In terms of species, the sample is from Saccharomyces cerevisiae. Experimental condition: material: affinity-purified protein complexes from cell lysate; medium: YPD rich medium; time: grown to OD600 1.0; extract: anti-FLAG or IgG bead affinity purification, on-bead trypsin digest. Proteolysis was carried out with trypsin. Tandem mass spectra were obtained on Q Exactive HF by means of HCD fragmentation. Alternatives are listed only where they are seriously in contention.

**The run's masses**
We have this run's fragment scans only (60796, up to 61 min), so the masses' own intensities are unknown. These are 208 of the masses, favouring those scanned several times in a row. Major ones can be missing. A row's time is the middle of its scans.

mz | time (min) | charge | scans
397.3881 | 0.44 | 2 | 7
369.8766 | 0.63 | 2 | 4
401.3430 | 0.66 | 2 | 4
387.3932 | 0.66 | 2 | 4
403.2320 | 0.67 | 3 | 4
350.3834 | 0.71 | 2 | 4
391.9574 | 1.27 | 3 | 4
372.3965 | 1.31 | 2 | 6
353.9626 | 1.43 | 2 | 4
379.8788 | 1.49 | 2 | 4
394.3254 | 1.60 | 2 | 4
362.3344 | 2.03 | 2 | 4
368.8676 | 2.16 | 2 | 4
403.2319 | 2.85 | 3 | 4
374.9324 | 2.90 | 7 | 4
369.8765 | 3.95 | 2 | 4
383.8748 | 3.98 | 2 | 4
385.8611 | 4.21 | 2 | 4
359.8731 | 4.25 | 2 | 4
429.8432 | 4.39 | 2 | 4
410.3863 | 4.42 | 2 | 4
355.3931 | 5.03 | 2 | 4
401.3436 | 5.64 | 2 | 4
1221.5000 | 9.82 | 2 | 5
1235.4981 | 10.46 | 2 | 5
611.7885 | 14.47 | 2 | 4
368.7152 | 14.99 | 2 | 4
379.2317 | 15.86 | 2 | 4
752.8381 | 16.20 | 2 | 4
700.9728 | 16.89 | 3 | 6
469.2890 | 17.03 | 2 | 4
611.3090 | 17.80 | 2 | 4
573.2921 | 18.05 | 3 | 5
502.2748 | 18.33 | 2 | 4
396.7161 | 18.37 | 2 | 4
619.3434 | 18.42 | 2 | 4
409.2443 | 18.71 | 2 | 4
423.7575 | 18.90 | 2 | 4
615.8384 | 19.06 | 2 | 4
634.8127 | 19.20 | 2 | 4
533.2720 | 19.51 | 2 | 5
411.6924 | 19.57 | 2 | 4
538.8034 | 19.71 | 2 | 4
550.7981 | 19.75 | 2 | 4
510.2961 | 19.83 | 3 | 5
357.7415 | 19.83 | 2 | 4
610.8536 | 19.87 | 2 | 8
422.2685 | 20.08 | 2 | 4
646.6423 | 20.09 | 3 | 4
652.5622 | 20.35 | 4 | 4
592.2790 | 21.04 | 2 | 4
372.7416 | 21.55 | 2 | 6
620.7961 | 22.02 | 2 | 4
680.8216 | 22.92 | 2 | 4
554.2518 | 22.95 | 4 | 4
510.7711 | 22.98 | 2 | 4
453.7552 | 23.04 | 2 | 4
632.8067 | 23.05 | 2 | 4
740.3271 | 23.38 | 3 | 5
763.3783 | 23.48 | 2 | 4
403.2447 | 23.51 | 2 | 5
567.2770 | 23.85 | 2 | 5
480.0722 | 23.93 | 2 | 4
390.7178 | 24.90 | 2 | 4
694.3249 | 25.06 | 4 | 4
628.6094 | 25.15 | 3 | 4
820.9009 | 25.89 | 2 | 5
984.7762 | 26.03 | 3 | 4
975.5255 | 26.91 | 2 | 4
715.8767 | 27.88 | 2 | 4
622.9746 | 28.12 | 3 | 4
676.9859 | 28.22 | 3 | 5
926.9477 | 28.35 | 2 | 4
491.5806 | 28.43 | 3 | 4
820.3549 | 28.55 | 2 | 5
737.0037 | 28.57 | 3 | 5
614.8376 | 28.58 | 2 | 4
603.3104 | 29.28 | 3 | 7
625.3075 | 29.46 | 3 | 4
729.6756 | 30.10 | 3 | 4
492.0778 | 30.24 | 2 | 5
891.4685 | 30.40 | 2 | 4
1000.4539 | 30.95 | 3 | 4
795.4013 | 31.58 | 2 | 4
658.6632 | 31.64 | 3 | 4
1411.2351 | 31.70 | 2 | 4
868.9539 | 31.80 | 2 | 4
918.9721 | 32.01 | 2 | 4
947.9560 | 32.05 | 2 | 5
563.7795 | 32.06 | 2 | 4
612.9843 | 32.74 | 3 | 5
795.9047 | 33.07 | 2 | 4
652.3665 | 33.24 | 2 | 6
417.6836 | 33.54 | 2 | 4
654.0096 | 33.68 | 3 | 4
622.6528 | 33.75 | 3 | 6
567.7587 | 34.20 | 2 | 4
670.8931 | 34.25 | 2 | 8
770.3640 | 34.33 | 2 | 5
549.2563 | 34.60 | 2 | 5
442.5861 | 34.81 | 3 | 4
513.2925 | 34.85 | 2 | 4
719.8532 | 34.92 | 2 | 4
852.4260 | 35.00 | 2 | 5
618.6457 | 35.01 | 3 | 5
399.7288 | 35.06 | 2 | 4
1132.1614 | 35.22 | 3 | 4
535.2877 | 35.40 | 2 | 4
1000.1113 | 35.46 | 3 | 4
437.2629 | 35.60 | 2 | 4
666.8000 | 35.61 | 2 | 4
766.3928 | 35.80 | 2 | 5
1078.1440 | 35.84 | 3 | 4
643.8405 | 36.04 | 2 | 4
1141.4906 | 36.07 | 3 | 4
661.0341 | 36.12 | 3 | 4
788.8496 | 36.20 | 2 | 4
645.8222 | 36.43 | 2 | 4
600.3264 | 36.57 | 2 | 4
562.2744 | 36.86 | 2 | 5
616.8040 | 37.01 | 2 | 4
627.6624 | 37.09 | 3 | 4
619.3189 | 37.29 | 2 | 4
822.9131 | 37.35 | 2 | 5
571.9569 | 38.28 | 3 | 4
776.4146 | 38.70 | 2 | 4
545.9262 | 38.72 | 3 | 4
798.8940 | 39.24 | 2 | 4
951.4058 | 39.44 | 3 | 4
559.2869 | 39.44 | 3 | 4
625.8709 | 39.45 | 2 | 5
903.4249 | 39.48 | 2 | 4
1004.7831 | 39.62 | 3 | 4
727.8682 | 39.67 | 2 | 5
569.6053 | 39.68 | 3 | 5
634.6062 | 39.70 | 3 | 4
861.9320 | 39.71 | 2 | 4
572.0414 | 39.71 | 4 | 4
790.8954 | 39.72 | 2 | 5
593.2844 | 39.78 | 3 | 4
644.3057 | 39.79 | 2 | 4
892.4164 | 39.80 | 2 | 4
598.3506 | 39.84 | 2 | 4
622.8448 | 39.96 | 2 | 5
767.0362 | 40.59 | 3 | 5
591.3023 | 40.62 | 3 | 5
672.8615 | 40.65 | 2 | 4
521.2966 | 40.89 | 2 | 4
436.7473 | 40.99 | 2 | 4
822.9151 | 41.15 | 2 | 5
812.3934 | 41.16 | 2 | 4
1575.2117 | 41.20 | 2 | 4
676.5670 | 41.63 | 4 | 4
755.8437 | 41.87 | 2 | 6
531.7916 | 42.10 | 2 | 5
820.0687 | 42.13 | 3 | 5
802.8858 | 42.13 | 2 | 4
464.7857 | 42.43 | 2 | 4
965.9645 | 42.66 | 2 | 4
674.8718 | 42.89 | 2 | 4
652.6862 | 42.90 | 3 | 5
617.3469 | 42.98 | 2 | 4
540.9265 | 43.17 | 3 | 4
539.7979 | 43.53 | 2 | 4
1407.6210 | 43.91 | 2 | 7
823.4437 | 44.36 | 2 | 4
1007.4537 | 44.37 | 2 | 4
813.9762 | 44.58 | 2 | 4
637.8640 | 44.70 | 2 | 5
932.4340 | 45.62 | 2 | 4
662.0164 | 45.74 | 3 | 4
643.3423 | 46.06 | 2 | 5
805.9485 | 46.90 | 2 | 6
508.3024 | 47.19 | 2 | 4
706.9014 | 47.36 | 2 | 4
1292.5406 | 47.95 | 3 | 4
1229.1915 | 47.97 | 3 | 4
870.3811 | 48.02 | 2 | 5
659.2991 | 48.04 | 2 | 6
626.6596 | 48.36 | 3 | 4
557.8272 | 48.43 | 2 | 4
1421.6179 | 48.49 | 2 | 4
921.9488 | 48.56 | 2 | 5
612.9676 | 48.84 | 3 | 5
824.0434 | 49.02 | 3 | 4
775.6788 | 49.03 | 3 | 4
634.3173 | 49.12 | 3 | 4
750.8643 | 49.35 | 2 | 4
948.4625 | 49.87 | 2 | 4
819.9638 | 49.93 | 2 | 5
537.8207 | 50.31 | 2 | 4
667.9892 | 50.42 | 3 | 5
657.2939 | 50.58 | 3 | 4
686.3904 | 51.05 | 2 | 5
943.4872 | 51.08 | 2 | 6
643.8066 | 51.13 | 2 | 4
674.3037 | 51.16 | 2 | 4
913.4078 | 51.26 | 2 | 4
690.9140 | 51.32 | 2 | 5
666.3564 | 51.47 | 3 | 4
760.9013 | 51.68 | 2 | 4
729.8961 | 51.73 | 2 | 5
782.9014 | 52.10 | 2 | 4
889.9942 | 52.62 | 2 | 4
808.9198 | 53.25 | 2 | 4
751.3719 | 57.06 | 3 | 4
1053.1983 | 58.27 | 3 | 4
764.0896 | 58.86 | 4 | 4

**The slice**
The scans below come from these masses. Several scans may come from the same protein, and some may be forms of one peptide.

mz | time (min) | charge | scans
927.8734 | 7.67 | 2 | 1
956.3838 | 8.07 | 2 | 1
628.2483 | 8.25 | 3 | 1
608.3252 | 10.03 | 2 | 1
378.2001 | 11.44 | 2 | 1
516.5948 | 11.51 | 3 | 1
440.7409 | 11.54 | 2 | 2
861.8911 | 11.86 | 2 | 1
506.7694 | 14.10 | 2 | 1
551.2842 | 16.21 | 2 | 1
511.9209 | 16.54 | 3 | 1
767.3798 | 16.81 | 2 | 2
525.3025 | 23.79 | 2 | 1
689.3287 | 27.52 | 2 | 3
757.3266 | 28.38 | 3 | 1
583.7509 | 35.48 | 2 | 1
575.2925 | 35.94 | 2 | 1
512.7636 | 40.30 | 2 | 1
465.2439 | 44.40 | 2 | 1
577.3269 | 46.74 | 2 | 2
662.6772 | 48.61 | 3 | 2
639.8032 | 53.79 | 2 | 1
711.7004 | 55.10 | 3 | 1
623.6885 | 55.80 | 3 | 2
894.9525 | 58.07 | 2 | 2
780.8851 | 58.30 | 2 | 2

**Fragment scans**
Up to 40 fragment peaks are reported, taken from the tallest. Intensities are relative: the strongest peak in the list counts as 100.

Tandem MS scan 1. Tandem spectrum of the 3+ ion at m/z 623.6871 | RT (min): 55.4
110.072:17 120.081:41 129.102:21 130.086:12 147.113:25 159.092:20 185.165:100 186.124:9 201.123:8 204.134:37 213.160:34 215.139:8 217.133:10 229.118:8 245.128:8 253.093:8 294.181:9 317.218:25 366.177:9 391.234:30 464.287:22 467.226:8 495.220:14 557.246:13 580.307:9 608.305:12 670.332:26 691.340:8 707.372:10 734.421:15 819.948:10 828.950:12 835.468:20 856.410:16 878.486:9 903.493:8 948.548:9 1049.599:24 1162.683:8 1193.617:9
Matches:
1. IVELDHLTITGNVFLGK (very high)
From: UTP--glucose-1-phosphate uridylyltransferase (UGP1, P32861)
Peak annotations:
m/z 110.07: immonium H
m/z 120.08: immonium F
m/z 129.10: y1-H2O
m/z 130.09: y1-NH3
m/z 147.11: y1
m/z 185.17: a2
m/z 186.12: y2-H2O
m/z 201.12: VE-CO internal
m/z 204.13: y2
m/z 213.16: b2
m/z 215.14: LT internal
m/z 229.12: VE internal
m/z 253.09: DH internal
m/z 317.22: y3
m/z 366.18: LDH internal
m/z 464.29: y4
m/z 467.23: DHLT internal
m/z 495.22: ELDH internal
m/z 707.37: b6
m/z 734.42: y7
m/z 819.95: y15-H2O²⁺
m/z 828.95: y15²⁺
m/z 835.47: y8
m/z 878.49: y16²⁺
m/z 903.49: b8-H2O
m/z 948.55: y9
m/z 1049.60: y10
m/z 1162.68: y11

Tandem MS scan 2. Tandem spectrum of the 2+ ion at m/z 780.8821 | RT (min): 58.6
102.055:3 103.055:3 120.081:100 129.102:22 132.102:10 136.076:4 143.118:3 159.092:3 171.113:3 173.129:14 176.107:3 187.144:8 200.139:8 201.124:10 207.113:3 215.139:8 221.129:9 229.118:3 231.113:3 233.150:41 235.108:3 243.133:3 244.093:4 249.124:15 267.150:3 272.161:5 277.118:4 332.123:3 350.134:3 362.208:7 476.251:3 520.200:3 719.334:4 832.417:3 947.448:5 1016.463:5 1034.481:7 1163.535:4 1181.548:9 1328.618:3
Matches:
1. AKFENELDSFFTL (very high)
From: UTP--glucose-1-phosphate uridylyltransferase (UGP1, P32861)
Peak annotations:
m/z 102.06: immonium E
m/z 120.08: immonium F
m/z 132.10: y1
m/z 200.14: b2
m/z 201.12: LD-CO internal
m/z 207.11: SF-CO internal
m/z 215.14: y2-H2O
m/z 221.13: FT-CO internal
m/z 229.12: LD internal
m/z 231.11: FT-H2O internal
m/z 233.15: y2
m/z 235.11: SF internal
m/z 243.13: EL internal
m/z 244.09: EN internal
m/z 249.12: FT internal
m/z 277.12: FE internal
m/z 332.12: DSF-H2O internal
m/z 350.13: DSF internal
m/z 362.21: y3-H2O
m/z 476.25: b4
m/z 719.33: b6
m/z 832.42: b7
m/z 947.45: b8
m/z 1016.46: b9-H2O
m/z 1034.48: b9
m/z 1163.54: b10-H2O
m/z 1181.55: b10
m/z 1328.62: b11

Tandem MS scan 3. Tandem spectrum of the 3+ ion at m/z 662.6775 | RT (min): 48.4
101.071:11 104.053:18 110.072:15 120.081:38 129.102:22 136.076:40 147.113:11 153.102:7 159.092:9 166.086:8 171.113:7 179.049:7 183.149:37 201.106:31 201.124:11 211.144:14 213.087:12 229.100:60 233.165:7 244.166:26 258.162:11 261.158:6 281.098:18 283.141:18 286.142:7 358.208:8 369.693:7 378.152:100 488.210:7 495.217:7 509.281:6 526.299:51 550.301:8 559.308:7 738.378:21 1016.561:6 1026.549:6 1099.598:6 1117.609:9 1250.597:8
Matches:
1. PLEIRPFYTMPDPANPK (very high)
From: Aspartate--tRNA ligase, cytoplasmic (DPS1, P04802)
Peak annotations:
m/z 104.05: immonium M
m/z 120.08: immonium F
m/z 129.10: y1-H2O
m/z 136.08: immonium Y
m/z 147.11: y1
m/z 183.15: a2
m/z 201.11: MP-CO internal
m/z 211.14: b2
m/z 213.09: PD internal
m/z 229.10: MP internal
m/z 244.17: y2
m/z 283.14: PAN internal
m/z 358.21: y3
m/z 369.69: y7²⁺
m/z 495.22: PDPAN internal
m/z 526.30: y5
m/z 550.30: b9-H2O²⁺
m/z 559.31: b9²⁺
m/z 738.38: y7
m/z 1016.56: b8
m/z 1099.60: b9-H2O
m/z 1117.61: b9

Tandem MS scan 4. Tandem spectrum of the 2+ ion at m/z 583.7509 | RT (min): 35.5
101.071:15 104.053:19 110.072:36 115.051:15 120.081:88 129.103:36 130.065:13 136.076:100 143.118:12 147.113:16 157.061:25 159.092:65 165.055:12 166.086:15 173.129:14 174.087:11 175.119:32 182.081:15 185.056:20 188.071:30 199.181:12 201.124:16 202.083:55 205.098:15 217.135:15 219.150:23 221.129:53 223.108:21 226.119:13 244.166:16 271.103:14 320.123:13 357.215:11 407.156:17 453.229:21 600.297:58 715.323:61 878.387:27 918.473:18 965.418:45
Matches:
1. SNSYDFFMR (very high)
From: Aspartate--tRNA ligase, cytoplasmic (DPS1, P04802)
Peak annotations:
m/z 104.05: immonium M
m/z 120.08: immonium F
m/z 136.08: immonium Y
m/z 174.09: a2
m/z 175.12: y1
m/z 185.06: b2-NH3
m/z 202.08: b2
m/z 271.10: b3-H2O
m/z 453.23: y3
m/z 600.30: y4
m/z 715.32: y5
m/z 878.39: y6
m/z 965.42: y7

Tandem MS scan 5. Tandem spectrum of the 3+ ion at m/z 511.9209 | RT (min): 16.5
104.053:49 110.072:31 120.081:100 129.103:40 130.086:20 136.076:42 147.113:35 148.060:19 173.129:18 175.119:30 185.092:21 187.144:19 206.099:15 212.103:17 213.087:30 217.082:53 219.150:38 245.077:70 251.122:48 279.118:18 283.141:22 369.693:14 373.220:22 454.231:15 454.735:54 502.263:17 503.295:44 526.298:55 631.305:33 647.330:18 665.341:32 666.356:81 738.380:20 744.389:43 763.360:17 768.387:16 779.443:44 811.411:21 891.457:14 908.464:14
Relative to scan 3, this peptide measures about 452.27 Da lighter. Recurring here: scan 3's y1, y5, y7 and y7²⁺. Shifted by that mass: scan 3's b9 to 665.34 (b5 here).
Matches:
1. RPFYTMPDPANPK (moderate)
From: Aspartate--tRNA ligase, cytoplasmic (DPS1, P04802), if the peptide is right
Peak annotations:
m/z 104.05: immonium M
m/z 120.08: immonium F
m/z 129.10: y1-H2O
m/z 130.09: y1-NH3
m/z 136.08: immonium Y
m/z 147.11: y1
m/z 283.14: PAN internal
m/z 369.69: y7²⁺
m/z 526.30: y5
m/z 647.33: b5-H2O
m/z 665.34: b5
m/z 738.38: y7

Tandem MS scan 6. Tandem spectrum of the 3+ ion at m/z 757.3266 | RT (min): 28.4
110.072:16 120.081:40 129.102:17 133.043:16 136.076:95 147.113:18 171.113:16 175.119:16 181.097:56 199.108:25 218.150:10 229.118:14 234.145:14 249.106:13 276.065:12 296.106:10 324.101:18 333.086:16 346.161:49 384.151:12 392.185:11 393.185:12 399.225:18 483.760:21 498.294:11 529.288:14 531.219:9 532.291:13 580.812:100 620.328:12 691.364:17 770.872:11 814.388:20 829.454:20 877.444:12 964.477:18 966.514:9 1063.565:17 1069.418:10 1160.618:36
Matches:
1. YC(cam)DGFSYGC(cam)PPHAGGGIGLER (high)
From: Aspartate--tRNA ligase, cytoplasmic (DPS1, P04802)
Peak annotations:
m/z 110.07: immonium H
m/z 120.08: immonium F
m/z 133.04: immonium C(cam)
m/z 136.08: immonium Y
m/z 171.11: GI internal
m/z 175.12: y1
m/z 276.07: C(cam)D internal
m/z 296.11: a2
m/z 324.10: b2
m/z 333.09: C(cam)DG internal
m/z 483.76: y10²⁺
m/z 532.29: y11²⁺
m/z 580.81: y12²⁺
m/z 770.87: y15²⁺
m/z 814.39: y16²⁺
m/z 829.45: y9
m/z 966.51: y10
m/z 1063.57: y11
m/z 1160.62: y12

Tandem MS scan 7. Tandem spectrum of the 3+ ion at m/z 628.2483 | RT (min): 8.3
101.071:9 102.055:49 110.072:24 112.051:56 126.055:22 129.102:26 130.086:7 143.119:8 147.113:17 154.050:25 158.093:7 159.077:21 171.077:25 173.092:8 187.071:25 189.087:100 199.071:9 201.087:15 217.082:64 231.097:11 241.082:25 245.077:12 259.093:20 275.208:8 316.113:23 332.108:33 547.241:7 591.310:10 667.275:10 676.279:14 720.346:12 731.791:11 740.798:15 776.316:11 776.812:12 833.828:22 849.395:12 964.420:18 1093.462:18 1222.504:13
Matches:
1. SEDAEEEEDEES(fo)SNKK (low)
2. SEDAEEEEDEESS(fo)NKK (low)
The fragments leave the site open.
From: Nuclear localization sequence-binding protein (NSR1, P27476)
Peak annotations for the first candidate:
m/z 102.06: immonium E
m/z 129.10: y1-H2O
m/z 130.09: y1-NH3
m/z 147.11: y1
m/z 159.08: DA-CO internal
m/z 173.09: AE-CO internal
m/z 187.07: DA internal
m/z 189.09: a2
m/z 199.07: b2-H2O
m/z 201.09: AE internal
m/z 217.08: b2
m/z 231.10: EE-CO internal
m/z 241.08: EE-H2O internal
m/z 245.08: ED internal
m/z 259.09: EE internal
m/z 275.21: y2
m/z 316.11: EDA internal
m/z 332.11: b3
m/z 547.24: y9²⁺
m/z 591.31: y5
m/z 667.28: y11-H2O²⁺
m/z 676.28: y11²⁺
m/z 720.35: y6
m/z 731.79: y12-H2O²⁺
m/z 740.80: y12²⁺
m/z 776.32: y13²⁺
m/z 776.81: y13²⁺ 13C
m/z 833.83: y14²⁺
m/z 849.40: y7
m/z 964.42: y8
m/z 1093.46: y9
m/z 1222.50: y10

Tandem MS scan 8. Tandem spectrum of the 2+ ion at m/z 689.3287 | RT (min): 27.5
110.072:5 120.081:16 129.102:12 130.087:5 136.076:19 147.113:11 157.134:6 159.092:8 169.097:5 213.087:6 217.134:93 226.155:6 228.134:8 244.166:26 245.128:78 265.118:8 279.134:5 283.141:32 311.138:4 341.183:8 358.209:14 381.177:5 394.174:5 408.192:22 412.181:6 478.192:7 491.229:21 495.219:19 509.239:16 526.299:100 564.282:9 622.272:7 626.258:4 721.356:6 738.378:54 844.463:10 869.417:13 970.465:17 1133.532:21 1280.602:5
Relative to scan 3, this peptide measures about 608.37 Da lighter. The peaks in common include scan 3's y1, y2, y3, y5 and y7. Moved by the same mass: scan 3's b8 to 408.19 (b3 here), b9 to 509.24 (b4 here).
Matches:
1. PFYTMPDPANPK (very high)
From: Aspartate--tRNA ligase, cytoplasmic (DPS1, P04802)
Peak annotations:
m/z 120.08: immonium F
m/z 129.10: y1-H2O
m/z 130.09: y1-NH3
m/z 136.08: immonium Y
m/z 147.11: y1
m/z 169.10: PA internal
m/z 213.09: PD internal
m/z 217.13: a2
m/z 226.16: y2-H2O
m/z 244.17: y2
m/z 245.13: b2
m/z 265.12: YT internal
m/z 283.14: PAN internal
m/z 311.14: FY internal
m/z 341.18: y3-NH3
m/z 358.21: y3
m/z 381.18: PDPA internal
m/z 408.19: b3
m/z 491.23: b4-H2O
m/z 495.22: PDPAN internal
m/z 509.24: b4
m/z 526.30: y5
m/z 622.27: b5-H2O
m/z 721.36: y7-NH3
m/z 738.38: y7
m/z 869.42: y8
m/z 970.47: y9
m/z 1133.53: y10
m/z 1280.60: y11

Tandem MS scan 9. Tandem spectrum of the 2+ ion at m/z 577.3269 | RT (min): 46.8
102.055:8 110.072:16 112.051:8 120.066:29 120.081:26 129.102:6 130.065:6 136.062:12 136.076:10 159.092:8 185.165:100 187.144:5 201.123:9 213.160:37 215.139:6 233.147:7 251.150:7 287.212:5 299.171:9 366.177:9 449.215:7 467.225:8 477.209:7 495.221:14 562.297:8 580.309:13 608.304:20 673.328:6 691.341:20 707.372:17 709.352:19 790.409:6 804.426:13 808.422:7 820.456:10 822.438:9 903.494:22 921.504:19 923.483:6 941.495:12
Against scan 1, this peptide measures about 715.40 Da lighter. Recurring here: scan 1's b2 and b6. Shifted by that mass: that scan's y8 to 120.07 (y1 here), y9 to 233.15 (y2 here).
Matches:
1. IVELDHLTIT (very high)
From: UTP--glucose-1-phosphate uridylyltransferase (UGP1, P32861)
Peak annotations:
m/z 102.06: y1-H2O
m/z 110.07: immonium H
m/z 120.07: y1
m/z 185.17: a2
m/z 213.16: b2
m/z 215.14: y2-H2O
m/z 233.15: y2
m/z 251.15: HL internal
m/z 366.18: LDH internal
m/z 467.23: DHLT internal
m/z 495.22: ELDH internal
m/z 707.37: b6
m/z 820.46: b7
m/z 903.49: b8-H2O
m/z 921.50: b8
m/z 923.48: y8-H2O
m/z 941.50: y8

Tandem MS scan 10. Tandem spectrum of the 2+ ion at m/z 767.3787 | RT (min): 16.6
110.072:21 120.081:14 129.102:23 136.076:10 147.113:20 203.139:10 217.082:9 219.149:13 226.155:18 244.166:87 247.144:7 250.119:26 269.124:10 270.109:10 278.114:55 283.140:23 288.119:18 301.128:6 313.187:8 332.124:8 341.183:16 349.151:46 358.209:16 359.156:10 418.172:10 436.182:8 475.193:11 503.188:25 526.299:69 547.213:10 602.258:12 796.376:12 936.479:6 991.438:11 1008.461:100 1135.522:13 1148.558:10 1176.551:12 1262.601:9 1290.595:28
Compared with scan 8, the neutral mass is about 156.10 Da heavier. The peaks in common include scan 8's y1, y2, y3 and y5.
Matches:
1. RPFYTMPDPANPK (high)
From: Aspartate--tRNA ligase, cytoplasmic (DPS1, P04802)
Peak annotations:
m/z 120.08: immonium F
m/z 129.10: y1-H2O
m/z 136.08: immonium Y
m/z 147.11: y1
m/z 226.16: y2-H2O
m/z 244.17: y2
m/z 283.14: PAN internal
m/z 341.18: y3-NH3
m/z 358.21: y3
m/z 526.30: y5
m/z 796.38: b6
m/z 991.44: b8-NH3
m/z 1008.46: b8
m/z 1148.56: a10
m/z 1176.55: b10
m/z 1262.60: a11
m/z 1290.60: b11

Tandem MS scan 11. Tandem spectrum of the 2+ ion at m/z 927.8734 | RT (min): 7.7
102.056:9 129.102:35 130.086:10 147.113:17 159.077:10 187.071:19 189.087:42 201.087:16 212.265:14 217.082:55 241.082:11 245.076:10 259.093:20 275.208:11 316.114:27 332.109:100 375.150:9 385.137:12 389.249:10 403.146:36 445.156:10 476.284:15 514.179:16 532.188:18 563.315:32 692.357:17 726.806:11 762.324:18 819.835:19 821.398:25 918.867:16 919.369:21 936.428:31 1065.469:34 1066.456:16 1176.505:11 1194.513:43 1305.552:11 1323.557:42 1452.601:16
Matches:
1. SEDAEEEEDEESSNKK (very high)
From: Nuclear localization sequence-binding protein (NSR1, P27476)
Peak annotations:
m/z 102.06: immonium E
m/z 129.10: y1-H2O
m/z 130.09: y1-NH3
m/z 147.11: y1
m/z 159.08: DA-CO internal
m/z 187.07: DA internal
m/z 189.09: a2
m/z 201.09: AE internal
m/z 217.08: b2
m/z 241.08: EE-H2O internal
m/z 245.08: ED internal
m/z 259.09: EE internal
m/z 275.21: y2
m/z 316.11: EDA internal
m/z 332.11: b3
m/z 375.15: a4
m/z 385.14: b4-H2O
m/z 389.25: y3
m/z 403.15: b4
m/z 445.16: EDAE internal
m/z 476.28: y4
m/z 514.18: b5-H2O
m/z 532.19: b5
m/z 563.32: y5
m/z 692.36: y6
m/z 726.81: y12²⁺
m/z 762.32: y13²⁺
m/z 819.84: y14²⁺
m/z 821.40: y7
m/z 918.87: prec-H2O²⁺
m/z 919.37: prec-H2O²⁺ 13C
m/z 936.43: y8
m/z 1065.47: y9
m/z 1176.51: y10-H2O
m/z 1194.51: y10
m/z 1305.55: y11-H2O
m/z 1323.56: y11
m/z 1452.60: y12

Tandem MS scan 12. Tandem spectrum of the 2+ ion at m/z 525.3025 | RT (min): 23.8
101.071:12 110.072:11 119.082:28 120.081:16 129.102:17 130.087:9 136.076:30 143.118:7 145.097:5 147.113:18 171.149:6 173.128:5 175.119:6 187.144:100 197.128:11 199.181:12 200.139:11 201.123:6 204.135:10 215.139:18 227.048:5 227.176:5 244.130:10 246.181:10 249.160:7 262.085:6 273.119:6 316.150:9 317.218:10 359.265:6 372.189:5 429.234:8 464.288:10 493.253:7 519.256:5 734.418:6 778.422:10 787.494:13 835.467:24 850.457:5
Compared with scan 1, this peptide measures about 819.45 Da lighter. The peaks in common include that scan's y1, y2, y3, y4, y7 and y8.
Matches:
1. TITGNVFLGK (very high)
From: UTP--glucose-1-phosphate uridylyltransferase (UGP1, P32861)
Peak annotations:
m/z 120.08: immonium F
m/z 129.10: y1-H2O
m/z 130.09: y1-NH3
m/z 147.11: y1
m/z 187.14: a2
m/z 197.13: b2-H2O
m/z 204.14: y2
m/z 215.14: b2
m/z 273.12: TGN internal
m/z 317.22: y3
m/z 372.19: TGNV internal
m/z 464.29: y4
m/z 734.42: y7
m/z 835.47: y8

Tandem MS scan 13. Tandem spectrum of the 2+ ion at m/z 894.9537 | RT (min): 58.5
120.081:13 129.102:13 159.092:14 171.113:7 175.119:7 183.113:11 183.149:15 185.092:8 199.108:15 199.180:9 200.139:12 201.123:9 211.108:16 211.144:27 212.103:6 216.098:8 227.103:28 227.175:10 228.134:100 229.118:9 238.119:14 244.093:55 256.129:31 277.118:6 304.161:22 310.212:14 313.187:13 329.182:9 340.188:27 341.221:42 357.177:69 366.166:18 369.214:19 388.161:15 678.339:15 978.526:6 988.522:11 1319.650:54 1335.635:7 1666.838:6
Matches:
1. NELIPEDLVTVFDER (high)
From: E3 ubiquitin-protein ligase RSP5 (RSP5, P39940)
Peak annotations:
m/z 120.08: immonium F
m/z 175.12: y1
m/z 216.10: a2
m/z 244.09: b2
m/z 304.16: y2
m/z 329.18: a3
m/z 340.19: IPE internal
m/z 357.18: b3
m/z 678.34: b6-H2O
m/z 978.53: y8
m/z 1319.65: y11

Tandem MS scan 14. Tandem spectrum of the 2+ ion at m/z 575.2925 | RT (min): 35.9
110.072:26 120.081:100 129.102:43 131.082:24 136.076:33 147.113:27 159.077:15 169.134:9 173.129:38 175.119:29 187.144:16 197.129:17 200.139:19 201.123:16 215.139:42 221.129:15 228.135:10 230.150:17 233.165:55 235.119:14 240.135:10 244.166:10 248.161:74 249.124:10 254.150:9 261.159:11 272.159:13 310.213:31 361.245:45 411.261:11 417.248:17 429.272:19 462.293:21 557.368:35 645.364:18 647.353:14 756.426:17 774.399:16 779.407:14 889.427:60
Matches:
1. FIDELDIER (very high)
From: Repressor of RNA polymerase III transcription MAF1 (MAF1, P41910)
Peak annotations:
m/z 120.08: immonium F
m/z 175.12: y1
m/z 233.17: a2
m/z 261.16: b2
m/z 417.25: y3
m/z 645.36: y5
m/z 774.40: y6
m/z 889.43: y7

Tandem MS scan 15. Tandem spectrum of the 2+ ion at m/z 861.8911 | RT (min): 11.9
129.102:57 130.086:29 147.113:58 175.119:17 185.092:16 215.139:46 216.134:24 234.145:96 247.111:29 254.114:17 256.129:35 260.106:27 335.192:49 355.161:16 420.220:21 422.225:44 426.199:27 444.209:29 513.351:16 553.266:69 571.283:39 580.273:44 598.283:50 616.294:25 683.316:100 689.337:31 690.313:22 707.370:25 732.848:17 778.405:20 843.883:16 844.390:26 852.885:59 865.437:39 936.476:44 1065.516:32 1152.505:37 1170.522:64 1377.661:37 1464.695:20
Matches:
1. EIDGRPINC(cam)DMSTSK (very high)
From: Nuclear localization sequence-binding protein (NSR1, P27476)
Peak annotations:
m/z 129.10: y1-H2O
m/z 130.09: y1-NH3
m/z 147.11: y1
m/z 215.14: a2
m/z 216.13: y2-H2O
m/z 234.15: y2
m/z 335.19: y3
m/z 422.23: y4
m/z 553.27: y5
m/z 571.28: b5
m/z 683.32: y12²⁺
m/z 852.89: prec-H2O²⁺
m/z 1152.51: y10
m/z 1170.52: b10

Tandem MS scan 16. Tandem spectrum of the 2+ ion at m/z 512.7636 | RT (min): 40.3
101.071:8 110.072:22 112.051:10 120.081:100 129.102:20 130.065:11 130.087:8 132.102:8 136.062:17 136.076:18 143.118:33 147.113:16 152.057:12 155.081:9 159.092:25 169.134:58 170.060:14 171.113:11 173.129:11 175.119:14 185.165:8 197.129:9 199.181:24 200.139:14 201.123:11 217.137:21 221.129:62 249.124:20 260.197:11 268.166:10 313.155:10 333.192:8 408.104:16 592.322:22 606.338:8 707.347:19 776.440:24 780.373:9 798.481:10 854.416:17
Matches:
1. GLFDFQAAR (moderate)
From: Leucine--tRNA ligase, cytoplasmic (CDC60, P26637), if the peptide is right
Peak annotations:
m/z 101.07: immonium Q
m/z 120.08: immonium F
m/z 143.12: a2
m/z 171.11: b2
m/z 175.12: y1
m/z 592.32: y5
m/z 707.35: y6
m/z 854.42: y7

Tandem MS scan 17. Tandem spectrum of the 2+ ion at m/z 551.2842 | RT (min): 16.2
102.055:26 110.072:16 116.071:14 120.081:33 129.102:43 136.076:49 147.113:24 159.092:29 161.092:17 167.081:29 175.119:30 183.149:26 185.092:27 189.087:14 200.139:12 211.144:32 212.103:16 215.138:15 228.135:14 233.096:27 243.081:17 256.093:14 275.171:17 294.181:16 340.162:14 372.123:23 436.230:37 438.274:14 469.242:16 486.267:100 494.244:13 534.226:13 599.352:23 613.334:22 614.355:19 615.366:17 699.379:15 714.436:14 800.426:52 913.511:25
Matches:
1. EMEIIPNQK (very high)
From: UTP--glucose-1-phosphate uridylyltransferase (UGP1, P32861)
Peak annotations:
m/z 102.06: a1
m/z 129.10: y1-H2O
m/z 147.11: y1
m/z 233.10: a2
m/z 243.08: b2-H2O
m/z 275.17: y2
m/z 340.16: PNQ internal
m/z 372.12: b3-H2O
m/z 438.27: IIPN internal
m/z 469.24: y4-NH3
m/z 486.27: y4
m/z 599.35: y5

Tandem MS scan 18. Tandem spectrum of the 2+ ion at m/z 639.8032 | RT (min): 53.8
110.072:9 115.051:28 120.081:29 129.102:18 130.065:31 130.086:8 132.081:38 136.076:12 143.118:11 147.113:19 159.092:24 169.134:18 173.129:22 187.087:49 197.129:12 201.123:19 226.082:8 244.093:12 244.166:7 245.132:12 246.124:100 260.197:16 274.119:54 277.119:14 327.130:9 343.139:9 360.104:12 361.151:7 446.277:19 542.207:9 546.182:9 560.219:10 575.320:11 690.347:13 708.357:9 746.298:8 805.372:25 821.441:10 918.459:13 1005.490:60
Matches:
1. SWSIDDEWLK (very high)
From: Nuclear localization sequence-binding protein (NSR1, P27476)
Peak annotations:
m/z 129.10: y1-H2O
m/z 130.09: y1-NH3
m/z 147.11: y1
m/z 159.09: immonium W
m/z 173.13: SI-CO internal
m/z 201.12: SI internal
m/z 246.12: a2
m/z 260.20: y2
m/z 274.12: b2
m/z 343.14: b3-H2O
m/z 360.10: DDE internal
m/z 361.15: b3
m/z 446.28: y3
m/z 546.18: DDEW internal
m/z 575.32: y4
m/z 690.35: y5
m/z 805.37: y6
m/z 918.46: y7
m/z 1005.49: y8

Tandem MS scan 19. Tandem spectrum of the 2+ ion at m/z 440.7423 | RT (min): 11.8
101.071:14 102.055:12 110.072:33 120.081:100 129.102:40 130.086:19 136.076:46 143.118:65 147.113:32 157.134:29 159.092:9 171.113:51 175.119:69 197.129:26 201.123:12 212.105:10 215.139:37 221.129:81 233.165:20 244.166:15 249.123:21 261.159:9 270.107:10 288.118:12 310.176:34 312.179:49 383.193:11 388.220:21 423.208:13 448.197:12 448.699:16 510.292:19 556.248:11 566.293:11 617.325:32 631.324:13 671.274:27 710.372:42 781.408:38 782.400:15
Matches:
1. VAAESLYK (very high)
From: E3 ubiquitin-protein ligase RSP5 (RSP5, P39940)
Peak annotations:
m/z 102.06: immonium E
m/z 129.10: y1-H2O
m/z 130.09: y1-NH3
m/z 136.08: immonium Y
m/z 143.12: a2
m/z 147.11: y1
m/z 171.11: b2
m/z 270.11: AES-H2O internal
m/z 288.12: AES internal
m/z 310.18: y2
m/z 510.29: y4
m/z 710.37: y6
m/z 781.41: y7

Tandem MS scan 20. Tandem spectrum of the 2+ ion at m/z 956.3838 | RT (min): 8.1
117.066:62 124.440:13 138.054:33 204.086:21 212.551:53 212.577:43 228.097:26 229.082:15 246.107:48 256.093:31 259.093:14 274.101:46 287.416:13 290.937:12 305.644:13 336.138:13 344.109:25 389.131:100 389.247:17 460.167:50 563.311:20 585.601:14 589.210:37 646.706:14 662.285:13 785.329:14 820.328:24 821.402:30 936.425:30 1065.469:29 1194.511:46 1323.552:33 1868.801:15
Relative to scan 11, the neutral mass is about 57.02 Da heavier. The peaks in common include that scan's y3, y5, y7, y8, y9, y10 and y11. Moved by the same mass: that scan's b2 to 274.10, b3 to 389.13, b4 to 460.17, b5 to 589.21.
Matches:
1. (cam)-SEDAEEEEDEESSNKK (moderate)
From: Nuclear localization sequence-binding protein (NSR1, P27476), if the peptide is right
Peak annotations:
m/z 117.07: a1
m/z 246.11: a2
m/z 256.09: b2-H2O
m/z 259.09: EE internal
m/z 274.10: b2
m/z 389.13: b3
m/z 389.25: y3
m/z 460.17: b4
m/z 563.31: y5
m/z 589.21: b5
m/z 662.29: y11²⁺
m/z 821.40: y7
m/z 936.43: y8
m/z 1065.47: y9
m/z 1194.51: y10
m/z 1323.55: y11

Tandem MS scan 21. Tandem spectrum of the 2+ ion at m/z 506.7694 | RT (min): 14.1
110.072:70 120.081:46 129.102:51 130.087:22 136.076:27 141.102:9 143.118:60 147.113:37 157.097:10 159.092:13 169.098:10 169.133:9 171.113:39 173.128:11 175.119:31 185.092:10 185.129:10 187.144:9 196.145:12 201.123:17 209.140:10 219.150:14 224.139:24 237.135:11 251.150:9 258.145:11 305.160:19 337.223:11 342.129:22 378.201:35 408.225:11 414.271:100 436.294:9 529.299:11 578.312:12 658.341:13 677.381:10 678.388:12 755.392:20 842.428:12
Matches:
1. GLSPEDPGLK (very high)
From: Aspartate--tRNA ligase, cytoplasmic (DPS1, P04802)
Peak annotations:
m/z 129.10: y1-H2O
m/z 130.09: y1-NH3
m/z 143.12: a2
m/z 147.11: y1
m/z 157.10: SP-CO internal
m/z 171.11: b2
m/z 173.13: LS-CO internal
m/z 185.09: SP internal
m/z 201.12: LS internal
m/z 258.15: b3
m/z 342.13: PED internal
m/z 378.20: y7²⁺
m/z 414.27: y4
m/z 529.30: y5
m/z 658.34: y6
m/z 755.39: y7
m/z 842.43: y8

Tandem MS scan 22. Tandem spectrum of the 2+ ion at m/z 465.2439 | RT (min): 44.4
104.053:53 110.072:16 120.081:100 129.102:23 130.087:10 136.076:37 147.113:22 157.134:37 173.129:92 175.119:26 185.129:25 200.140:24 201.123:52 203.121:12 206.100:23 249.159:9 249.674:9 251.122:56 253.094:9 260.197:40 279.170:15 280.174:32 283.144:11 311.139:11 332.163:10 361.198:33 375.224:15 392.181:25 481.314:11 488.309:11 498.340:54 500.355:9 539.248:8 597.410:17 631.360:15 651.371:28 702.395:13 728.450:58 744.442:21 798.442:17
Matches:
1. MFYLDLK (very high)
From: Aspartate--tRNA ligase, cytoplasmic (DPS1, P04802)
Peak annotations:
m/z 104.05: immonium M
m/z 120.08: immonium F
m/z 129.10: y1-H2O
m/z 130.09: y1-NH3
m/z 136.08: immonium Y
m/z 147.11: y1
m/z 251.12: a2
m/z 260.20: y2
m/z 375.22: y3
m/z 392.18: YLD internal
m/z 488.31: y4
m/z 539.25: FYLD internal
m/z 651.37: y5
m/z 798.44: y6

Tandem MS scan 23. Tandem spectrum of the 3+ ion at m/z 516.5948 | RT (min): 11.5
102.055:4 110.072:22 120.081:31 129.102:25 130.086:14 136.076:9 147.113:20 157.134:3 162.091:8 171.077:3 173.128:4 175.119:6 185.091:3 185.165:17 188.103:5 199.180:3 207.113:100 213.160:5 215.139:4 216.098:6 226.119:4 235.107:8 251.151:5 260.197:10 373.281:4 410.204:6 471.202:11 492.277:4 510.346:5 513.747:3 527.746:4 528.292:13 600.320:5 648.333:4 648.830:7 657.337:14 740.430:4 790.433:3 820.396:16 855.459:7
Matches:
1. SFNTDKDTEHLIK (very high)
From: UTP--glucose-1-phosphate uridylyltransferase (UGP1, P32861)
Peak annotations:
m/z 102.06: immonium E
m/z 110.07: immonium H
m/z 120.08: immonium F
m/z 129.10: y1-H2O
m/z 130.09: y1-NH3
m/z 147.11: y1
m/z 188.10: NT-CO internal
m/z 207.11: a2
m/z 216.10: NT internal
m/z 235.11: b2
m/z 251.15: HL internal
m/z 260.20: y2
m/z 373.28: y3
m/z 492.28: y8²⁺
m/z 510.35: y4
m/z 600.32: y10²⁺
m/z 648.33: y11-H2O²⁺
m/z 648.83: y11-NH3²⁺
m/z 657.34: y11²⁺
m/z 740.43: y6
m/z 855.46: y7

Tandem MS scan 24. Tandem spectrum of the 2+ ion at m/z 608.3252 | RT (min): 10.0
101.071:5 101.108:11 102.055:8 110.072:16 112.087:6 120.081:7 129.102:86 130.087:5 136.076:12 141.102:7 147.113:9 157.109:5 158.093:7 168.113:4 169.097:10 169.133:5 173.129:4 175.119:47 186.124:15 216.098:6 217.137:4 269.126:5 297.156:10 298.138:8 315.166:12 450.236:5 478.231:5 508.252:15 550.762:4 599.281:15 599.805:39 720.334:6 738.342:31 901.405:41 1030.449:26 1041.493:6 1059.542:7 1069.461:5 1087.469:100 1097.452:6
Matches:
1. RGEEILSGAQR (low)
From: Aspartate--tRNA ligase, cytoplasmic (DPS1, P04802), if the peptide is right
Peak annotations:
m/z 101.07: immonium Q
m/z 102.06: immonium E
m/z 112.09: immonium R-NH3
m/z 157.11: y1-H2O
m/z 158.09: y1-NH3
m/z 175.12: y1
m/z 599.81: prec-NH3²⁺
m/z 1059.54: y10

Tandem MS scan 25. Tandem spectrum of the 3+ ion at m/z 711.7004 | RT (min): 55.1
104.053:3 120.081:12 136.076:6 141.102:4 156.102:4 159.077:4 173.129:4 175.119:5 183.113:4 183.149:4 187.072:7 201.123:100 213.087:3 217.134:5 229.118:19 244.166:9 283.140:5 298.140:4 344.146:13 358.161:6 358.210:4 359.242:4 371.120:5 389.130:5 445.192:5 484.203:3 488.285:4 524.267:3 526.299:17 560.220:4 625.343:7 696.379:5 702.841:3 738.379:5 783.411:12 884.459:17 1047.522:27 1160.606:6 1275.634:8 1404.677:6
Compared with scan 3, this peptide measures about 147.07 Da heavier. Recurring here: that scan's y2, y5 and y7. Shifted by that mass: scan 3's b2 to 358.21 (b3 here).
Matches:
1. FPLEIRPFYTMPDPANPK (low)
From: Aspartate--tRNA ligase, cytoplasmic (DPS1, P04802), if the peptide is right
Peak annotations:
m/z 104.05: immonium M
m/z 120.08: immonium F
m/z 136.08: immonium Y
m/z 217.13: a2
m/z 244.17: y2
m/z 358.21: b3
m/z 526.30: y5
m/z 738.38: y7

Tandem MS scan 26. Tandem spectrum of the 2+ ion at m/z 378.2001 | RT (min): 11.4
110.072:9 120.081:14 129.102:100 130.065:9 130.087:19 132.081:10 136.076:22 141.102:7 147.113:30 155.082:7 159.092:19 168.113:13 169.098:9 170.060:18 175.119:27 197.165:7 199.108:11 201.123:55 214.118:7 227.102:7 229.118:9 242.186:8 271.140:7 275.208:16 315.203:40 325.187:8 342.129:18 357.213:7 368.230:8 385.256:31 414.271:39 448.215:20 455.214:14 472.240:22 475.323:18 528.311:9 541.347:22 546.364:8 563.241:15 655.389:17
Matches:
1. PEDPGLK (moderate)
From: Aspartate--tRNA ligase, cytoplasmic (DPS1, P04802), if the peptide is right
Peak annotations:
m/z 129.10: y1-H2O
m/z 130.09: y1-NH3
m/z 147.11: y1
m/z 199.11: a2
m/z 227.10: b2
m/z 242.19: y2-H2O
m/z 342.13: b3
m/z 414.27: y4

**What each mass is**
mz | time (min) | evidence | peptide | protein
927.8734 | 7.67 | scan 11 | SEDAEEEEDEESSNKK | NSR1
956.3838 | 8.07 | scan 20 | (cam)-SEDAEEEEDEESSNKK (uncertain) | NSR1, if the peptide is right
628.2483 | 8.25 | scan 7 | SEDAEEEEDEES(fo)SNKK (site uncertain) | NSR1
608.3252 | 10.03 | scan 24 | RGEEILSGAQR (uncertain) | DPS1, if the peptide is right
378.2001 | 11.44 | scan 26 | PEDPGLK (uncertain) | DPS1, if the peptide is right
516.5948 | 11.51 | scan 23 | SFNTDKDTEHLIK | UGP1
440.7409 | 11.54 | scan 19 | VAAESLYK | RSP5
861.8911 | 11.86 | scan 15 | EIDGRPINC(cam)DMSTSK | NSR1
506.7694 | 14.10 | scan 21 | GLSPEDPGLK | DPS1
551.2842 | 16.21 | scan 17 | EMEIIPNQK | UGP1
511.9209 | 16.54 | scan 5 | RPFYTMPDPANPK (uncertain) | DPS1, if the peptide is right
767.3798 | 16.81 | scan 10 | RPFYTMPDPANPK | DPS1
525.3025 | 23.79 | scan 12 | TITGNVFLGK | UGP1
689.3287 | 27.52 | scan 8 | PFYTMPDPANPK | DPS1
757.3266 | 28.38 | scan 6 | YC(cam)DGFSYGC(cam)PPHAGGGIGLER | DPS1
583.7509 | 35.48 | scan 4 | SNSYDFFMR | DPS1
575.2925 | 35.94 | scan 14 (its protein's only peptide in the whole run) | FIDELDIER | MAF1 (rests on one peptide)
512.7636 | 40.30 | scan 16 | GLFDFQAAR (uncertain) | CDC60, if the peptide is right
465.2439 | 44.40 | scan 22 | MFYLDLK | DPS1
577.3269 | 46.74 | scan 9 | IVELDHLTIT | UGP1
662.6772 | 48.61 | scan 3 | PLEIRPFYTMPDPANPK | DPS1
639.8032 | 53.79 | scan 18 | SWSIDDEWLK | NSR1
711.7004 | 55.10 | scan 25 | FPLEIRPFYTMPDPANPK (uncertain) | DPS1, if the peptide is right
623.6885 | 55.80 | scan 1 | IVELDHLTITGNVFLGK | UGP1
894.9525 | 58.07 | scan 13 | NELIPEDLVTVFDER | RSP5
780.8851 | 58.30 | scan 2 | AKFENELDSFFTL | UGP1

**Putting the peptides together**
- Scans 1, 2, 9, 12, 17 and 23: 6 peptides of UTP--glucose-1-phosphate uridylyltransferase (UGP1, P32861). These scans cover residues 46-58, 160-172, 338-346 and 443-459 of its 499 residues.
- Scans 3, 4, 6, 8, 10, 21 and 22: 7 peptides of Aspartate--tRNA ligase, cytoplasmic (DPS1, P04802). These scans cover residues 449-465, 467-475, 500-509, 511-531 and 534-540 of its 557 residues. Scans 5, 24, 25 and 26 may belong here too.
- Scans 7, 11, 15 and 18: 3 peptides of Nuclear localization sequence-binding protein (NSR1, P27476). These scans cover residues 143-158, 176-185 and 233-247 of its 414 residues. Scan 20 may belong here too.
- Scans 13 and 19: 2 peptides of E3 ubiquitin-protein ligase RSP5 (RSP5, P39940). These scans cover residues 10-17 and 668-682 of its 809 residues.